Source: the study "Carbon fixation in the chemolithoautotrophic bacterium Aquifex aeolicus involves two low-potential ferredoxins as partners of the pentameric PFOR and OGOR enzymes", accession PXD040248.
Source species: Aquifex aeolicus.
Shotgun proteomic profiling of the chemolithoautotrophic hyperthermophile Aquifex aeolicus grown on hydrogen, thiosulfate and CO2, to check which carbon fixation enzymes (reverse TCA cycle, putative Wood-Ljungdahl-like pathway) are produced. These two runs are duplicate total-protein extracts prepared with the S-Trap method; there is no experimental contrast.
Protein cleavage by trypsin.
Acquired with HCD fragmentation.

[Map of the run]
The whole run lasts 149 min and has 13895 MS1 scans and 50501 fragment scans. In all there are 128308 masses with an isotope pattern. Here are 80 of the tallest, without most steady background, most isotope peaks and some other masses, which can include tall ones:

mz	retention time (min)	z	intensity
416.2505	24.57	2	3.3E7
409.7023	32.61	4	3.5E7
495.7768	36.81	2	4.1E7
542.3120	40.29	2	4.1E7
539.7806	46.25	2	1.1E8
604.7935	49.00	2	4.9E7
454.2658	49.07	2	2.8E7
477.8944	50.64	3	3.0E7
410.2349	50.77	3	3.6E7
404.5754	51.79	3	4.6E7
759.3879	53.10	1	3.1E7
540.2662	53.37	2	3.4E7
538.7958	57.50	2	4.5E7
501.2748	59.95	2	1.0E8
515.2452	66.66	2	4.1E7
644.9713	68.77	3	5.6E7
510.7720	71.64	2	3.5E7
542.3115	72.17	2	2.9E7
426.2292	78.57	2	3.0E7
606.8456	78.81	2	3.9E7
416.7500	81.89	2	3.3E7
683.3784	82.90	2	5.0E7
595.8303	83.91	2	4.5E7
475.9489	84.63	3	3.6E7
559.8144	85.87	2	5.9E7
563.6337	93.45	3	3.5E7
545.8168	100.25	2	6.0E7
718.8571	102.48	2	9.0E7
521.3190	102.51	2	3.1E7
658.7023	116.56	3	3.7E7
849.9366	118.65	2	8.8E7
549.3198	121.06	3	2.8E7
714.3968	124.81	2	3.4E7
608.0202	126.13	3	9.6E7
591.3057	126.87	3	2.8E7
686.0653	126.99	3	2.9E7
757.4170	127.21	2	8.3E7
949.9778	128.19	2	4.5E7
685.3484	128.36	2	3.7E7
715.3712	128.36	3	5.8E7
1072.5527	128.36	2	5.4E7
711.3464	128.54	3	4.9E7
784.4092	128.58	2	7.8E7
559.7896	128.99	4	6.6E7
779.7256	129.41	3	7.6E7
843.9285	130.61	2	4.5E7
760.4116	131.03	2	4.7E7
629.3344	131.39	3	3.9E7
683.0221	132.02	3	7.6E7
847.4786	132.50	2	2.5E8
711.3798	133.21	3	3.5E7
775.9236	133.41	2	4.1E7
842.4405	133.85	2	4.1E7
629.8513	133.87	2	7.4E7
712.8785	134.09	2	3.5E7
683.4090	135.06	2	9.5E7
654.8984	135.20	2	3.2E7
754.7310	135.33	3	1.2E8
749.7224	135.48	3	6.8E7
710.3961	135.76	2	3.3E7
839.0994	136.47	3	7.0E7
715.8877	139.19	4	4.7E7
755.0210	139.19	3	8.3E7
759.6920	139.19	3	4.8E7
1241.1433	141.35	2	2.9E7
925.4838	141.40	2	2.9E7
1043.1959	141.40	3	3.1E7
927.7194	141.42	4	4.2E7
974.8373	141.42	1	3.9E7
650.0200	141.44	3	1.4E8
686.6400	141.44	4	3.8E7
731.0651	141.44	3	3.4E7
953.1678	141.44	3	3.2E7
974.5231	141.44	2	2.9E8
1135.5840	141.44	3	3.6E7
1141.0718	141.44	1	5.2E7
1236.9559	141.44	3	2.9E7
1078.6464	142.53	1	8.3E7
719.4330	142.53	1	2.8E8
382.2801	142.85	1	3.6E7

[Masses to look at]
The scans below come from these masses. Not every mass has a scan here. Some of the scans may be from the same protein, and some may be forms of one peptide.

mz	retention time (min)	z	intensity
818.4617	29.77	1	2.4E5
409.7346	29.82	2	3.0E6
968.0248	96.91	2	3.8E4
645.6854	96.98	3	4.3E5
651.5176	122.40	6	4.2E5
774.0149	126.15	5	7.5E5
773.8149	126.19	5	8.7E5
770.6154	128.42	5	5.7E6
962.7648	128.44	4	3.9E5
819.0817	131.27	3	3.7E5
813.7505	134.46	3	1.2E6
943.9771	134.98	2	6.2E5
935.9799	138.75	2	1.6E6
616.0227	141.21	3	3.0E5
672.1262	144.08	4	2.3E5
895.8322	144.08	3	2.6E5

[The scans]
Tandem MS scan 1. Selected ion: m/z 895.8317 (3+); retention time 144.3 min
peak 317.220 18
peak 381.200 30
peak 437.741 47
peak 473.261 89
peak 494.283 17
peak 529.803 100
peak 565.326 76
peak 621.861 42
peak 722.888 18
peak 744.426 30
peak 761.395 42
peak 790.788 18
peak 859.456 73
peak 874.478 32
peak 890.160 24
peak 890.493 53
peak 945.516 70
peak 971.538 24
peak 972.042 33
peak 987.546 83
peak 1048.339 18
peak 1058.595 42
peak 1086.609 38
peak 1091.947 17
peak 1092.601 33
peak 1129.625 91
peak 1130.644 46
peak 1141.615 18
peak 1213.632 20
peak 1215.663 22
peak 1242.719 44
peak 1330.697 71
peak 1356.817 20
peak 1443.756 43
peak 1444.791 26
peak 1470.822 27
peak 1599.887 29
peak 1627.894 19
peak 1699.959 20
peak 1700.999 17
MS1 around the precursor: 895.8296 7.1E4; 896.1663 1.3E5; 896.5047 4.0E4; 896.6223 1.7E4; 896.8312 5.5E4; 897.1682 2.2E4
Annotated peaks: y3 (317.220); y7 (744.426); y8 (859.456); y9 (987.546); y9^2+ (494.283); y10 (1086.609); y11 (1215.663); y12 (1330.697); y13 (1443.756); y15 (1627.894); b6 (761.395); b6^2+ (381.200); b7 (874.478); b7^2+ (437.741); b8 (945.516); b8^2+ (473.261); b9 (1058.595); b9^2+ (529.803); b10 (1129.625); b10^2+ (565.326); b11 (1242.719); b11^2+ (621.861); b13 (1470.822); b14 (1599.887); b17^2+ (971.538); b19^2+ (1092.601); b22^2+ (1213.632); precursor-NH3^3+ (890.160); precursor-NH3^3+ M+1 (890.493); b17^2+ M+1 (972.042)
Proposed peptide: REIAYQIALALLDEVKDLENAGIK, confident
From: 5-methyltetrahydropteroyltriglutamate--homocysteine methyltransferase (metE, O67606)

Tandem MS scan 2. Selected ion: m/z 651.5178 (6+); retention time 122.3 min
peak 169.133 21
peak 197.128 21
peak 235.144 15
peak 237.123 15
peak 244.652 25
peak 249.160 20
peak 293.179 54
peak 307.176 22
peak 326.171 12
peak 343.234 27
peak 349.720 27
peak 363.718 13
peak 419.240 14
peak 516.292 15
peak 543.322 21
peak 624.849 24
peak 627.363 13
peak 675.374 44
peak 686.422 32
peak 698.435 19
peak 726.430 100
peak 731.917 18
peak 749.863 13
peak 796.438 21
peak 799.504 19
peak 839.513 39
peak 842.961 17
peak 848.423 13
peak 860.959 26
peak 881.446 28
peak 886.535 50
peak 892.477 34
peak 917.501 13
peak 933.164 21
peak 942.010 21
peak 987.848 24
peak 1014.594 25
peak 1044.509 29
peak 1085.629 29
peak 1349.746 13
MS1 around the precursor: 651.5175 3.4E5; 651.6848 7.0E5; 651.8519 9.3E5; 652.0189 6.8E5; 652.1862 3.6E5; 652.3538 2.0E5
Annotated peaks: nothing assigned
Proposed peptide: no reliable match

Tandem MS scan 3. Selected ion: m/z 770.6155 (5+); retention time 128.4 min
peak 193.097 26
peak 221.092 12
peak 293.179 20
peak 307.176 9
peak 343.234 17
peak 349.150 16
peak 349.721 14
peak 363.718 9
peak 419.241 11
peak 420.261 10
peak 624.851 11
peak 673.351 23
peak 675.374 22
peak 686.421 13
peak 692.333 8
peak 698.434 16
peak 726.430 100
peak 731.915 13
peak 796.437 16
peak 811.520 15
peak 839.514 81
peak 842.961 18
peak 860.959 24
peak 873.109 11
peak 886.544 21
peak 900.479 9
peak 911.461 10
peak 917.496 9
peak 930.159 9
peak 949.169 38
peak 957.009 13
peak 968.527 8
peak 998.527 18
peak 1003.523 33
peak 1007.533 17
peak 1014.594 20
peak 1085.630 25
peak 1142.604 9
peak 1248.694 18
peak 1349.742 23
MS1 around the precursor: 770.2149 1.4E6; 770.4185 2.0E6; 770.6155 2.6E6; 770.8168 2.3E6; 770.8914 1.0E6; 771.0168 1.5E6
Annotated peaks: y3 (343.234); y6 (686.421); y9 (1014.594); y10 (1085.630); y11 (1248.694); y11^2+ (624.851); y12 (1349.742); y12^2+ (675.374); y13^2+ (731.915); y14^2+ (796.437); y15^2+ (860.959); y16^2+ (917.496); y25^3+ (930.159); y26^3+ (949.169); y27^3+ (1003.523); b3 (419.241); b5^2+ (307.176); b6 (726.430); b6^2+ (363.718); b7 (839.514); b7^2+ (420.261); b15^2+ (842.961); b17^2+ (957.009); b18^2+ (1007.533); b18-H2O^2+ (998.527); a6 (698.434); a7 (811.520); internal YG-CO (193.097); internal YG (221.092)
Proposed peptide: VYRPPIIYGDVSRPAPMTLEEITYAQSLTNKPVK selected as M+2, confident
From: 5-methyltetrahydropteroyltriglutamate--homocysteine methyltransferase (metE, O67606)

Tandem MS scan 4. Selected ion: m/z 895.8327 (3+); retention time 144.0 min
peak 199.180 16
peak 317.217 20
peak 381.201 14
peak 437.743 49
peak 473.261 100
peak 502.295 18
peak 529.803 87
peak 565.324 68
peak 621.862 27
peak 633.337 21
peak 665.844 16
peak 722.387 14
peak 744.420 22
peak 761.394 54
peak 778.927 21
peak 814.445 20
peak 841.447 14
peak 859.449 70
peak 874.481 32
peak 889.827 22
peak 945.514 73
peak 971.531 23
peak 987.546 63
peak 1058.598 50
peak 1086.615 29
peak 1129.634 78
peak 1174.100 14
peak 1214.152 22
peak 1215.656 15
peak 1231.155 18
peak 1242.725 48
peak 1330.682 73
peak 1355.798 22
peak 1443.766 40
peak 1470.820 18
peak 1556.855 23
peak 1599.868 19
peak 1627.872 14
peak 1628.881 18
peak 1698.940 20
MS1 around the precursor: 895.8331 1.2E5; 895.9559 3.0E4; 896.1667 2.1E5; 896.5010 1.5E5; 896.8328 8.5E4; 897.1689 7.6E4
Same precursor as scan 1 and at about the same time. Recurring here: that scan's y7, y8, y9, y10, y11, y12, y13 and y15.
Annotated peaks: y3 (317.217); y5 (502.295); y7 (744.420); y8 (859.449); y9 (987.546); y10 (1086.615); y11 (1215.656); y12 (1330.682); y12^2+ (665.844); y13 (1443.766); y13^2+ (722.387); y14 (1556.855); y14^2+ (778.927); y15 (1627.872); y15^2+ (814.445); b5 (633.337); b6 (761.394); b6^2+ (381.201); b7 (874.481); b7^2+ (437.743); b8 (945.514); b8^2+ (473.261); b9 (1058.598); b9^2+ (529.803); b10 (1129.634); b10^2+ (565.324); b11 (1242.725); b11^2+ (621.862); b12 (1355.798); b13 (1470.820); b14 (1599.868); b15 (1698.940); b17^2+ (971.531); y8-H2O (841.447); precursor-H2O^3+ (889.827); y15 M+1 (1628.881)
Proposed peptide: REIAYQIALALLDEVKDLENAGIK, confident
From: 5-methyltetrahydropteroyltriglutamate--homocysteine methyltransferase (metE, O67606)

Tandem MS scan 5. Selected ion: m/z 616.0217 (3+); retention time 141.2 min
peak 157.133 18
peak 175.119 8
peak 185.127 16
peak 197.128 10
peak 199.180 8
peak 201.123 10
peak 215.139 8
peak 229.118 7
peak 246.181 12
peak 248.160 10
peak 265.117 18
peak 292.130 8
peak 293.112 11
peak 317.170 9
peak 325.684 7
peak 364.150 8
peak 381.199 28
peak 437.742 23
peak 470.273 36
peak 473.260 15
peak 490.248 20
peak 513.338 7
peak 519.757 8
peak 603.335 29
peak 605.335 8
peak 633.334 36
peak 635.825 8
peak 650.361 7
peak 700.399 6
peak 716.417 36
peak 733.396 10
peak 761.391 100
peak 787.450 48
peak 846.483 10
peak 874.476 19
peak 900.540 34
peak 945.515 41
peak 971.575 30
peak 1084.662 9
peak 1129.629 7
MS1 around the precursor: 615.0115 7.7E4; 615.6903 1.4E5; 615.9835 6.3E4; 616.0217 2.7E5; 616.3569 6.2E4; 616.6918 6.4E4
Annotated peaks: y2 (246.181); y4 (490.248); y5 (603.335); y6 (716.417); y7 (787.450); y8 (900.540); y9 (971.575); y10 (1084.662); b4 (470.273); b5 (633.334); b5^2+ (317.170); b6 (761.391); b6^2+ (381.199); b7 (874.476); b7^2+ (437.742); b8 (945.515); b8^2+ (473.260); b10 (1129.629); a5 (605.335); a6 (733.396); a7 (846.483); internal IA-CO (157.133); internal IA (185.127); internal LD-CO (201.123); internal LD (229.118); internal YQ (292.130)
Proposed peptide: REIAYQIALALLDEVK selected as M+1, confident
From: 5-methyltetrahydropteroyltriglutamate--homocysteine methyltransferase (metE, O67606)

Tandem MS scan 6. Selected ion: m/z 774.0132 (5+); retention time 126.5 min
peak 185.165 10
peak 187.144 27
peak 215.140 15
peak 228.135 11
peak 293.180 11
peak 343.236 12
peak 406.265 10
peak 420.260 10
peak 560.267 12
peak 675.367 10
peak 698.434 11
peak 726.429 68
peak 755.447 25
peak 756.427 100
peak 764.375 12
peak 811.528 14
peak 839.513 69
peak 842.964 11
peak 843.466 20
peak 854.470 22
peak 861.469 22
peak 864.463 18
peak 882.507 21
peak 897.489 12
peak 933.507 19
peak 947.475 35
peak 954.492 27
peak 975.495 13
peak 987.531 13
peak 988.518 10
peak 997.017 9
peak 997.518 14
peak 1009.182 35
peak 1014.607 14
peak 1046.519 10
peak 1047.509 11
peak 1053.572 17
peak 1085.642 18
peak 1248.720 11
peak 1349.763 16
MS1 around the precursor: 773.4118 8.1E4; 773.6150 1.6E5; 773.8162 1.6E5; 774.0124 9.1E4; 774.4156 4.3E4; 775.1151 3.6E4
Annotated peaks: y3 (343.236); y9 (1014.607); y10 (1085.642); y12 (1349.763); y12^2+ (675.367); y26^3+ (954.492); b6 (726.429); b7 (839.513); b7^2+ (420.260); b15^2+ (842.964); a6 (698.434); b15^2+ M+1 (843.466)
Proposed peptide: VYRPPIIYGDVSRPAPM(ox)TLEEITYAQSLTNKPVK selected as M+3, tentative
From: 5-methyltetrahydropteroyltriglutamate--homocysteine methyltransferase (metE, O67606), if the peptide is right

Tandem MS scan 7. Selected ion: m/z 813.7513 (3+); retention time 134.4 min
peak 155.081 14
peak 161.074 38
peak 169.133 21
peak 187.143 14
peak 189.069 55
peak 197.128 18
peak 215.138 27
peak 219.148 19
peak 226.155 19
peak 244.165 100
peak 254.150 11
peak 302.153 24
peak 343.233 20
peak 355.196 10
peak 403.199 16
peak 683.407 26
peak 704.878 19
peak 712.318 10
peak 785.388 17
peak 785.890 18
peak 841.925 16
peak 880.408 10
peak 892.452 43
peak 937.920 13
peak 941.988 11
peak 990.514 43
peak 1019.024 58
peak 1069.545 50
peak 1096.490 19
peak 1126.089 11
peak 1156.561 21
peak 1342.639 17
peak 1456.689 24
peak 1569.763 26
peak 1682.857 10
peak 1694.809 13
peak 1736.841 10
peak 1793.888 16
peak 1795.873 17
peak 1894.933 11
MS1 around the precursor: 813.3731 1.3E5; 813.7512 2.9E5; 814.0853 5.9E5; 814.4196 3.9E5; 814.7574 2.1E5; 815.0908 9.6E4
Annotated peaks: y2 (244.165); y3 (343.233); y9 (1156.561); y10 (1342.639); y11 (1456.689); y12 (1569.763); y12^2+ (785.388); y13 (1682.857); y13^2+ (841.925); y14^2+ (892.452); y15^2+ (941.988); y16^2+ (990.514); y17^2+ (1019.024); y19^2+ (1126.089); b2 (189.069); b3 (302.153); b4 (403.199); y2-H2O (226.155); a2 (161.074); internal GP (155.081); internal PV-CO (169.133); internal LT-CO (187.143); internal PV (197.128); internal LT (215.138); internal GPV (254.150); internal TGPV (355.196); y12^2+ M+1 (785.890)
Proposed peptide: GMLTGPVTILNWSYYREDVPK, confident
From: 5-methyltetrahydropteroyltriglutamate--homocysteine methyltransferase (metE, O67606)

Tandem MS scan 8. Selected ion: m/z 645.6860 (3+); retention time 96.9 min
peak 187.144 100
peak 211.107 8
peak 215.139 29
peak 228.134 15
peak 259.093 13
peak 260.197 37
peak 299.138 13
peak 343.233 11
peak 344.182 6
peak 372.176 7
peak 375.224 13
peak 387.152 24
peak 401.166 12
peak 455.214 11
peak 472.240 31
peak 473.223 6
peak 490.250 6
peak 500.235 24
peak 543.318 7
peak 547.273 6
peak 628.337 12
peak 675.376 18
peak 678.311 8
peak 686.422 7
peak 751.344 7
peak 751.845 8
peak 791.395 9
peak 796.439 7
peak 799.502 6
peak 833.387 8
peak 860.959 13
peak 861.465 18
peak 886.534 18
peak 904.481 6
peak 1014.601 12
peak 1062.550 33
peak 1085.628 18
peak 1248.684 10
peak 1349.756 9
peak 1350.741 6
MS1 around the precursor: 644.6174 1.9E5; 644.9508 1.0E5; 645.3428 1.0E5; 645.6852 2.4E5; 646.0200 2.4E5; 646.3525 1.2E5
Annotated peaks: y3 (343.233); y6 (686.422); y7 (799.502); y8 (886.534); y9 (1014.601); y10 (1085.628); y10^2+ (543.318); y11 (1248.684); y12 (1349.756); y12^2+ (675.376); y14^2+ (796.439); y15^2+ (860.959); b2 (215.139); b3 (344.182); b4 (473.223); b4-H2O (455.214); a2 (187.144); internal EE (259.093); internal LEE (372.176); y15^2+ M+1 (861.465)
Proposed peptide: TLEEITYAQSLTNKPVK, confident
From: 5-methyltetrahydropteroyltriglutamate--homocysteine methyltransferase (metE, O67606)

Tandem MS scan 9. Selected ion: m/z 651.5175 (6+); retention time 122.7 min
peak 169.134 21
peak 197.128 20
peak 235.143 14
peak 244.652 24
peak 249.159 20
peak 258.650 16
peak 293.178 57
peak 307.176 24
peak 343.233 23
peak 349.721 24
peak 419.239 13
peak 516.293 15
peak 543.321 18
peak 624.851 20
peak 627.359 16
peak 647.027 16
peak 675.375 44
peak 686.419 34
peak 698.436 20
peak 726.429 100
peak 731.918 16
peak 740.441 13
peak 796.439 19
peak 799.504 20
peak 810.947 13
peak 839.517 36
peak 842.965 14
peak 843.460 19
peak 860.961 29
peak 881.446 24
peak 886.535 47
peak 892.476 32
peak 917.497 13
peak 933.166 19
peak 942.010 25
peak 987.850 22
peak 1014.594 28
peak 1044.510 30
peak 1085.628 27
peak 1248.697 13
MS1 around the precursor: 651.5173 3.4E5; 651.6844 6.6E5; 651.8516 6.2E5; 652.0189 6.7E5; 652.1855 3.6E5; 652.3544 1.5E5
Annotated peaks: nothing assigned
Proposed peptide: no reliable match

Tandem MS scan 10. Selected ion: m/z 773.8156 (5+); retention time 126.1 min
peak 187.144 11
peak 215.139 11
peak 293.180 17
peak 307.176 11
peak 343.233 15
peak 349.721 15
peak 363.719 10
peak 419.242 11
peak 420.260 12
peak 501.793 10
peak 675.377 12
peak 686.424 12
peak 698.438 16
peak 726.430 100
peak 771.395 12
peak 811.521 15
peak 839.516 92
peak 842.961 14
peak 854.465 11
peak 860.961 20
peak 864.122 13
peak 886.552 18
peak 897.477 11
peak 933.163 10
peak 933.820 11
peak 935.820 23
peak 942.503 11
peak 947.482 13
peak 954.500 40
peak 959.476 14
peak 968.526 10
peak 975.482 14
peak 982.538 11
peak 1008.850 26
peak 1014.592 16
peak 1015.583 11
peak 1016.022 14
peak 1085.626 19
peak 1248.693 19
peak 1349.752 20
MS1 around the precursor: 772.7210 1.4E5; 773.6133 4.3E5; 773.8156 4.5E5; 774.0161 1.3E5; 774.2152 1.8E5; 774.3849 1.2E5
Annotated peaks: y3 (343.233); y6 (686.424); y9 (1014.592); y10 (1085.626); y11 (1248.693); y12 (1349.752); y12^2+ (675.377); y15^2+ (860.961); y23^3+ (864.122); y26^3+ (954.500); y27^3+ (1008.850); b3 (419.242); b5^2+ (307.176); b6 (726.430); b6^2+ (363.719); b7 (839.516); b7^2+ (420.260); b8^2+ (501.793); b15^2+ (842.961); a6 (698.438); a7 (811.521); internal TL-CO (187.144); internal TL (215.139)
Proposed peptide: VYRPPIIYGDVSRPAPM(ox)TLEEITYAQSLTNKPVK selected as M+2, fairly confident
From: 5-methyltetrahydropteroyltriglutamate--homocysteine methyltransferase (metE, O67606)

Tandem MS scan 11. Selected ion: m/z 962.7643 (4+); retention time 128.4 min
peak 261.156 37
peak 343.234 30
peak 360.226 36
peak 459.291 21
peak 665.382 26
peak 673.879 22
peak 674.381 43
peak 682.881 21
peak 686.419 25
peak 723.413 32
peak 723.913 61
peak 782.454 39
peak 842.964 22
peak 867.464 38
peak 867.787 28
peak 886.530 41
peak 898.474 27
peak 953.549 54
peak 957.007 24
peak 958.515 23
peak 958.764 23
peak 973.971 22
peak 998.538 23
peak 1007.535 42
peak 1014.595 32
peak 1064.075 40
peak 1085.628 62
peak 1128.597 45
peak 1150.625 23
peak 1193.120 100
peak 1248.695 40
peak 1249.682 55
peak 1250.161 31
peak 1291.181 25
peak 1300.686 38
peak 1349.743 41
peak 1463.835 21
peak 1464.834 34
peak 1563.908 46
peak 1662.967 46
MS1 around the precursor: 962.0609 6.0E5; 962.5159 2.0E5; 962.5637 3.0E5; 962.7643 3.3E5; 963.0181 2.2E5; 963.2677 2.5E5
Annotated peaks: y3 (343.234); y6 (686.419); y8 (886.530); y9 (1014.595); y10 (1085.628); y11 (1248.695); y12 (1349.743); b15^2+ (842.964); b17^2+ (957.007); b18^2+ (1007.535); b19^2+ (1064.075); b20^2+ (1128.597); b21^2+ (1193.120); b23-H2O^2+ (1291.181)
Proposed peptide: VYRPPIIYGDVSRPAPMTLEEITYAQSLTNKPVK selected as M+1, fairly confident
From: 5-methyltetrahydropteroyltriglutamate--homocysteine methyltransferase (metE, O67606)

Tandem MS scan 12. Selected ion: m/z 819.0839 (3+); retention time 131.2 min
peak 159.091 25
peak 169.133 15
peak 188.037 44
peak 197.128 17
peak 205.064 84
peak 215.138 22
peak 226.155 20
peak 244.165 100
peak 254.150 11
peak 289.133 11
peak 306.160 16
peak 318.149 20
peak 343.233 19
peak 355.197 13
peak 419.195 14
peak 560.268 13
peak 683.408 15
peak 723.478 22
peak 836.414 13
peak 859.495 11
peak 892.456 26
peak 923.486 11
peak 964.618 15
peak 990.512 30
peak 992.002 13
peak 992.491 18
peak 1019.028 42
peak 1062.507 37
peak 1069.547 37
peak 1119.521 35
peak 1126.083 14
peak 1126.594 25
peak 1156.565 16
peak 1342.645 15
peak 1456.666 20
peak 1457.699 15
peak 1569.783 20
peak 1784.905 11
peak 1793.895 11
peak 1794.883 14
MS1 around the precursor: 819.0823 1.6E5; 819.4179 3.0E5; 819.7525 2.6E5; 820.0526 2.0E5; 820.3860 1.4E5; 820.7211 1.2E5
Against scan 7, the neutral mass is about 16.00 Da heavier. The peaks in common include that scan's y9, y10, y11, y12, y14^2+, y16^2+, y17^2+ and y19^2+. Moved by the same mass: that scan's b2 to 205.064, b3 to 318.149, b4 to 419.195.
Annotated peaks: y2 (244.165); y3 (343.233); y8 (1069.547); y9 (1156.565); y10 (1342.645); y11 (1456.666); y12 (1569.783); y14^2+ (892.456); y16^2+ (990.512); y17^2+ (1019.028); y19^2+ (1126.083); b2 (205.064); b3 (318.149); b4 (419.195); y2-H2O (226.155); b3-CH4SO (254.150); b4-CH4SO (355.197); internal PV-CO (169.133); internal PV (197.128); internal LT (215.138); Imm-W (159.091); y19^2+ M+1 (1126.594)
Proposed peptide: GM(ox)LTGPVTILNWSYYREDVPK, confident
From: 5-methyltetrahydropteroyltriglutamate--homocysteine methyltransferase (metE, O67606)

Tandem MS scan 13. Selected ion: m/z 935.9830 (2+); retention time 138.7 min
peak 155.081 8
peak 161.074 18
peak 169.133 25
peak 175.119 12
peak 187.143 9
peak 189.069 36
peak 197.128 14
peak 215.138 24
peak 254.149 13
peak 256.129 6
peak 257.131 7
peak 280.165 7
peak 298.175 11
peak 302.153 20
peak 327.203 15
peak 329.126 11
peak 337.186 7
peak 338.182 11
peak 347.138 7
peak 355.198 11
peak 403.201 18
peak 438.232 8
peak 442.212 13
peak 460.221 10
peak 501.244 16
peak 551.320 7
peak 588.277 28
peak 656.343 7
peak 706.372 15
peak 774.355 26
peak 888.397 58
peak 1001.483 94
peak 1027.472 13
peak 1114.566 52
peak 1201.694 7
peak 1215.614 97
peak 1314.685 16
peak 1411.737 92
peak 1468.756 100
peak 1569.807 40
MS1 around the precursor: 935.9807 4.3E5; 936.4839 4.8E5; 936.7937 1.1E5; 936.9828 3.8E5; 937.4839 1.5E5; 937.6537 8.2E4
Compared with scan 7, the neutral mass is about 568.28 Da lighter. Shared peaks include that scan's b2, b3 and b4. Shifted by that mass: that scan's y9 to 588.277 (y4 here), y10 to 774.355 (y5 here), y11 to 888.397 (y6 here), y12 to 1001.483 (y7 here), y13 to 1114.566 (y8 here).
Annotated peaks: y1 (175.119); y2 (338.182); y3 (501.244); y4 (588.277); y5 (774.355); y6 (888.397); y7 (1001.483); y8 (1114.566); y9 (1215.614); y10 (1314.685); y11 (1411.737); y11^2+ (706.372); y12 (1468.756); y13 (1569.807); b2 (189.069); b3 (302.153); b4 (403.201); b5 (460.221); b7 (656.343); b5-H2O (442.212); a2 (161.074); internal GP (155.081); internal PV-CO (169.133); internal LT-CO (187.143); internal PV (197.128); internal LT (215.138); internal GPV (254.149); internal TGP (256.129); internal PVT-H2O (280.165); internal PVT (298.175); internal TGPV (355.198)
Proposed peptide: GMLTGPVTILNWSYYR, confident
From: 5-methyltetrahydropteroyltriglutamate--homocysteine methyltransferase (metE, O67606)

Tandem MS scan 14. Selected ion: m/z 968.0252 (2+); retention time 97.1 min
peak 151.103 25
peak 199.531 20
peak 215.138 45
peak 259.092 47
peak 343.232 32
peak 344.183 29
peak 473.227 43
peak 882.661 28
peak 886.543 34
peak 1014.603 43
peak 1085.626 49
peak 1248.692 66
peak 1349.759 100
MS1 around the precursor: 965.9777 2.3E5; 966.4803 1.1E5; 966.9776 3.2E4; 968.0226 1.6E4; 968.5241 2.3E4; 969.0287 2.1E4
Same neutral mass as scan 8, at another charge and at about the same time. The peaks in common include scan 8's b3, b4, y3, y8, y9, y10, y11 and y12.
Annotated peaks: y3 (343.232); y8 (886.543); y9 (1014.603); y10 (1085.626); y11 (1248.692); y12 (1349.759); b2 (215.138); b3 (344.183); b4 (473.227); internal EE (259.092)
Proposed peptide: TLEEITYAQSLTNKPVK, confident
From: 5-methyltetrahydropteroyltriglutamate--homocysteine methyltransferase (metE, O67606)

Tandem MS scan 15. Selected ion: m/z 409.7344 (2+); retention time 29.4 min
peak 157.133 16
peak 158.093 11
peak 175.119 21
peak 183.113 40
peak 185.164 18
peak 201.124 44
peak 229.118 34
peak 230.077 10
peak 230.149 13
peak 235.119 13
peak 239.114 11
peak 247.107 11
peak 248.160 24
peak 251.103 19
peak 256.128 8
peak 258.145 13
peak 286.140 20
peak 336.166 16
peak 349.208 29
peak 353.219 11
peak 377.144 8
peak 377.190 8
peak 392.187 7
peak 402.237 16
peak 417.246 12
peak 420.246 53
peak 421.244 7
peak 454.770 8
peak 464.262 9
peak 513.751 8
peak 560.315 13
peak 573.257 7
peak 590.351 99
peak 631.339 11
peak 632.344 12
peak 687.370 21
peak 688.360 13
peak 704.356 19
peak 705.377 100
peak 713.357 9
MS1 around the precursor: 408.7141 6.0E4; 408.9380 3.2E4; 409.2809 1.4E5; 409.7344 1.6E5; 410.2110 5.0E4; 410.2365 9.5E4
Annotated peaks: y2 (248.160); y3 (349.208); y4 (420.246); y6 (590.351); y7 (705.377); b2 (229.118); b3 (286.140); y2-H2O (230.149); y4-H2O (402.237); y7-H2O (687.370); a2 (201.124); a3 (258.145)
Proposed peptide: LDGIATTK, confident
From: 5-methyltetrahydropteroyltriglutamate--homocysteine methyltransferase (metE, O67606)

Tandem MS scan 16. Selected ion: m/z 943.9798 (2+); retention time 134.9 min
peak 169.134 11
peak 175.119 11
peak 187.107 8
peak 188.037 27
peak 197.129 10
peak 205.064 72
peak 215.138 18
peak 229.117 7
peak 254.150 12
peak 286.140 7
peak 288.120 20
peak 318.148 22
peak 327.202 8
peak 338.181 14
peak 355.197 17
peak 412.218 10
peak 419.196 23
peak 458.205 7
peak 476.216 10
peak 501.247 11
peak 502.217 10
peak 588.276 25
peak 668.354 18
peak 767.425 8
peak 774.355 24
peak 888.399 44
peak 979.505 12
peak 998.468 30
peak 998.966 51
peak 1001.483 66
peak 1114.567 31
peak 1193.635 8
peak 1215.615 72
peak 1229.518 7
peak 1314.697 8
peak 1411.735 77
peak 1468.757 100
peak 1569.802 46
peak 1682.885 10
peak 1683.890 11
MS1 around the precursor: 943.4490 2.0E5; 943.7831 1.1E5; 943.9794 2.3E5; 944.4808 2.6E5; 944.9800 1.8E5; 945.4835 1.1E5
Compared with scan 13, the neutral mass is about 15.99 Da heavier. Recurring here: scan 13's y5, y6, y7, y8, y9, y11, y12 and y13. Moved by the same mass: scan 13's b2 to 205.064, b3 to 318.148, b4 to 419.196, b5 to 476.216.
Annotated peaks: y1 (175.119); y2 (338.181); y3 (501.247); y4 (588.276); y5 (774.355); y6 (888.399); y7 (1001.483); y8 (1114.567); y9 (1215.615); y11 (1411.735); y12 (1468.757); y13 (1569.802); y14 (1682.885); b2 (205.064); b3 (318.148); b4 (419.196); b5 (476.216); b3-CH4SO (254.150); b4-CH4SO (355.197); b5-CH4SO (412.218); b5-H2O (458.205); internal PV-CO (169.134); internal PV (197.129); internal LT (215.138); y14 M+1 (1683.890)
Proposed peptide: GM(ox)LTGPVTILNWSYYR, confident
From: 5-methyltetrahydropteroyltriglutamate--homocysteine methyltransferase (metE, O67606)

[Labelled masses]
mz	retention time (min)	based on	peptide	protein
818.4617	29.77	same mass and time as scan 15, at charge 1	LDGIATTK	metE
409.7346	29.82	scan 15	LDGIATTK	metE
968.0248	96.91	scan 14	TLEEITYAQSLTNKPVK	metE
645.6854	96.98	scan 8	TLEEITYAQSLTNKPVK	metE
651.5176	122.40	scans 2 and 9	unassigned	-
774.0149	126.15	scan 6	VYRPPIIYGDVSRPAPM(ox)TLEEITYAQSLTNKPVK selected as M+3 (uncertain)	metE, if the peptide is right
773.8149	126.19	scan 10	VYRPPIIYGDVSRPAPM(ox)TLEEITYAQSLTNKPVK selected as M+2	metE
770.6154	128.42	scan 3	VYRPPIIYGDVSRPAPMTLEEITYAQSLTNKPVK selected as M+2	metE
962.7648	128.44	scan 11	VYRPPIIYGDVSRPAPMTLEEITYAQSLTNKPVK selected as M+1	metE
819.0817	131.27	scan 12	GM(ox)LTGPVTILNWSYYREDVPK	metE
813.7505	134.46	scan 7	GMLTGPVTILNWSYYREDVPK	metE
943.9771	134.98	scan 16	GM(ox)LTGPVTILNWSYYR	metE
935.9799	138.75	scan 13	GMLTGPVTILNWSYYR	metE
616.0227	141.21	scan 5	REIAYQIALALLDEVK selected as M+1	metE
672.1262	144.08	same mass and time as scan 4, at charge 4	REIAYQIALALLDEVKDLENAGIK	metE
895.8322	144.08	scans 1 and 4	REIAYQIALALLDEVKDLENAGIK	metE

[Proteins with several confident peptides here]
- Scans 1, 3, 4, 5, 7, 8, 10, 11, 12, 13, 14, 15 and 16: 7 peptides of 5-methyltetrahydropteroyltriglutamate--homocysteine methyltransferase (metE, O67606). These scans cover residues 501-508 and 519-597 of its 761 residues. Scan 6 may belong here too.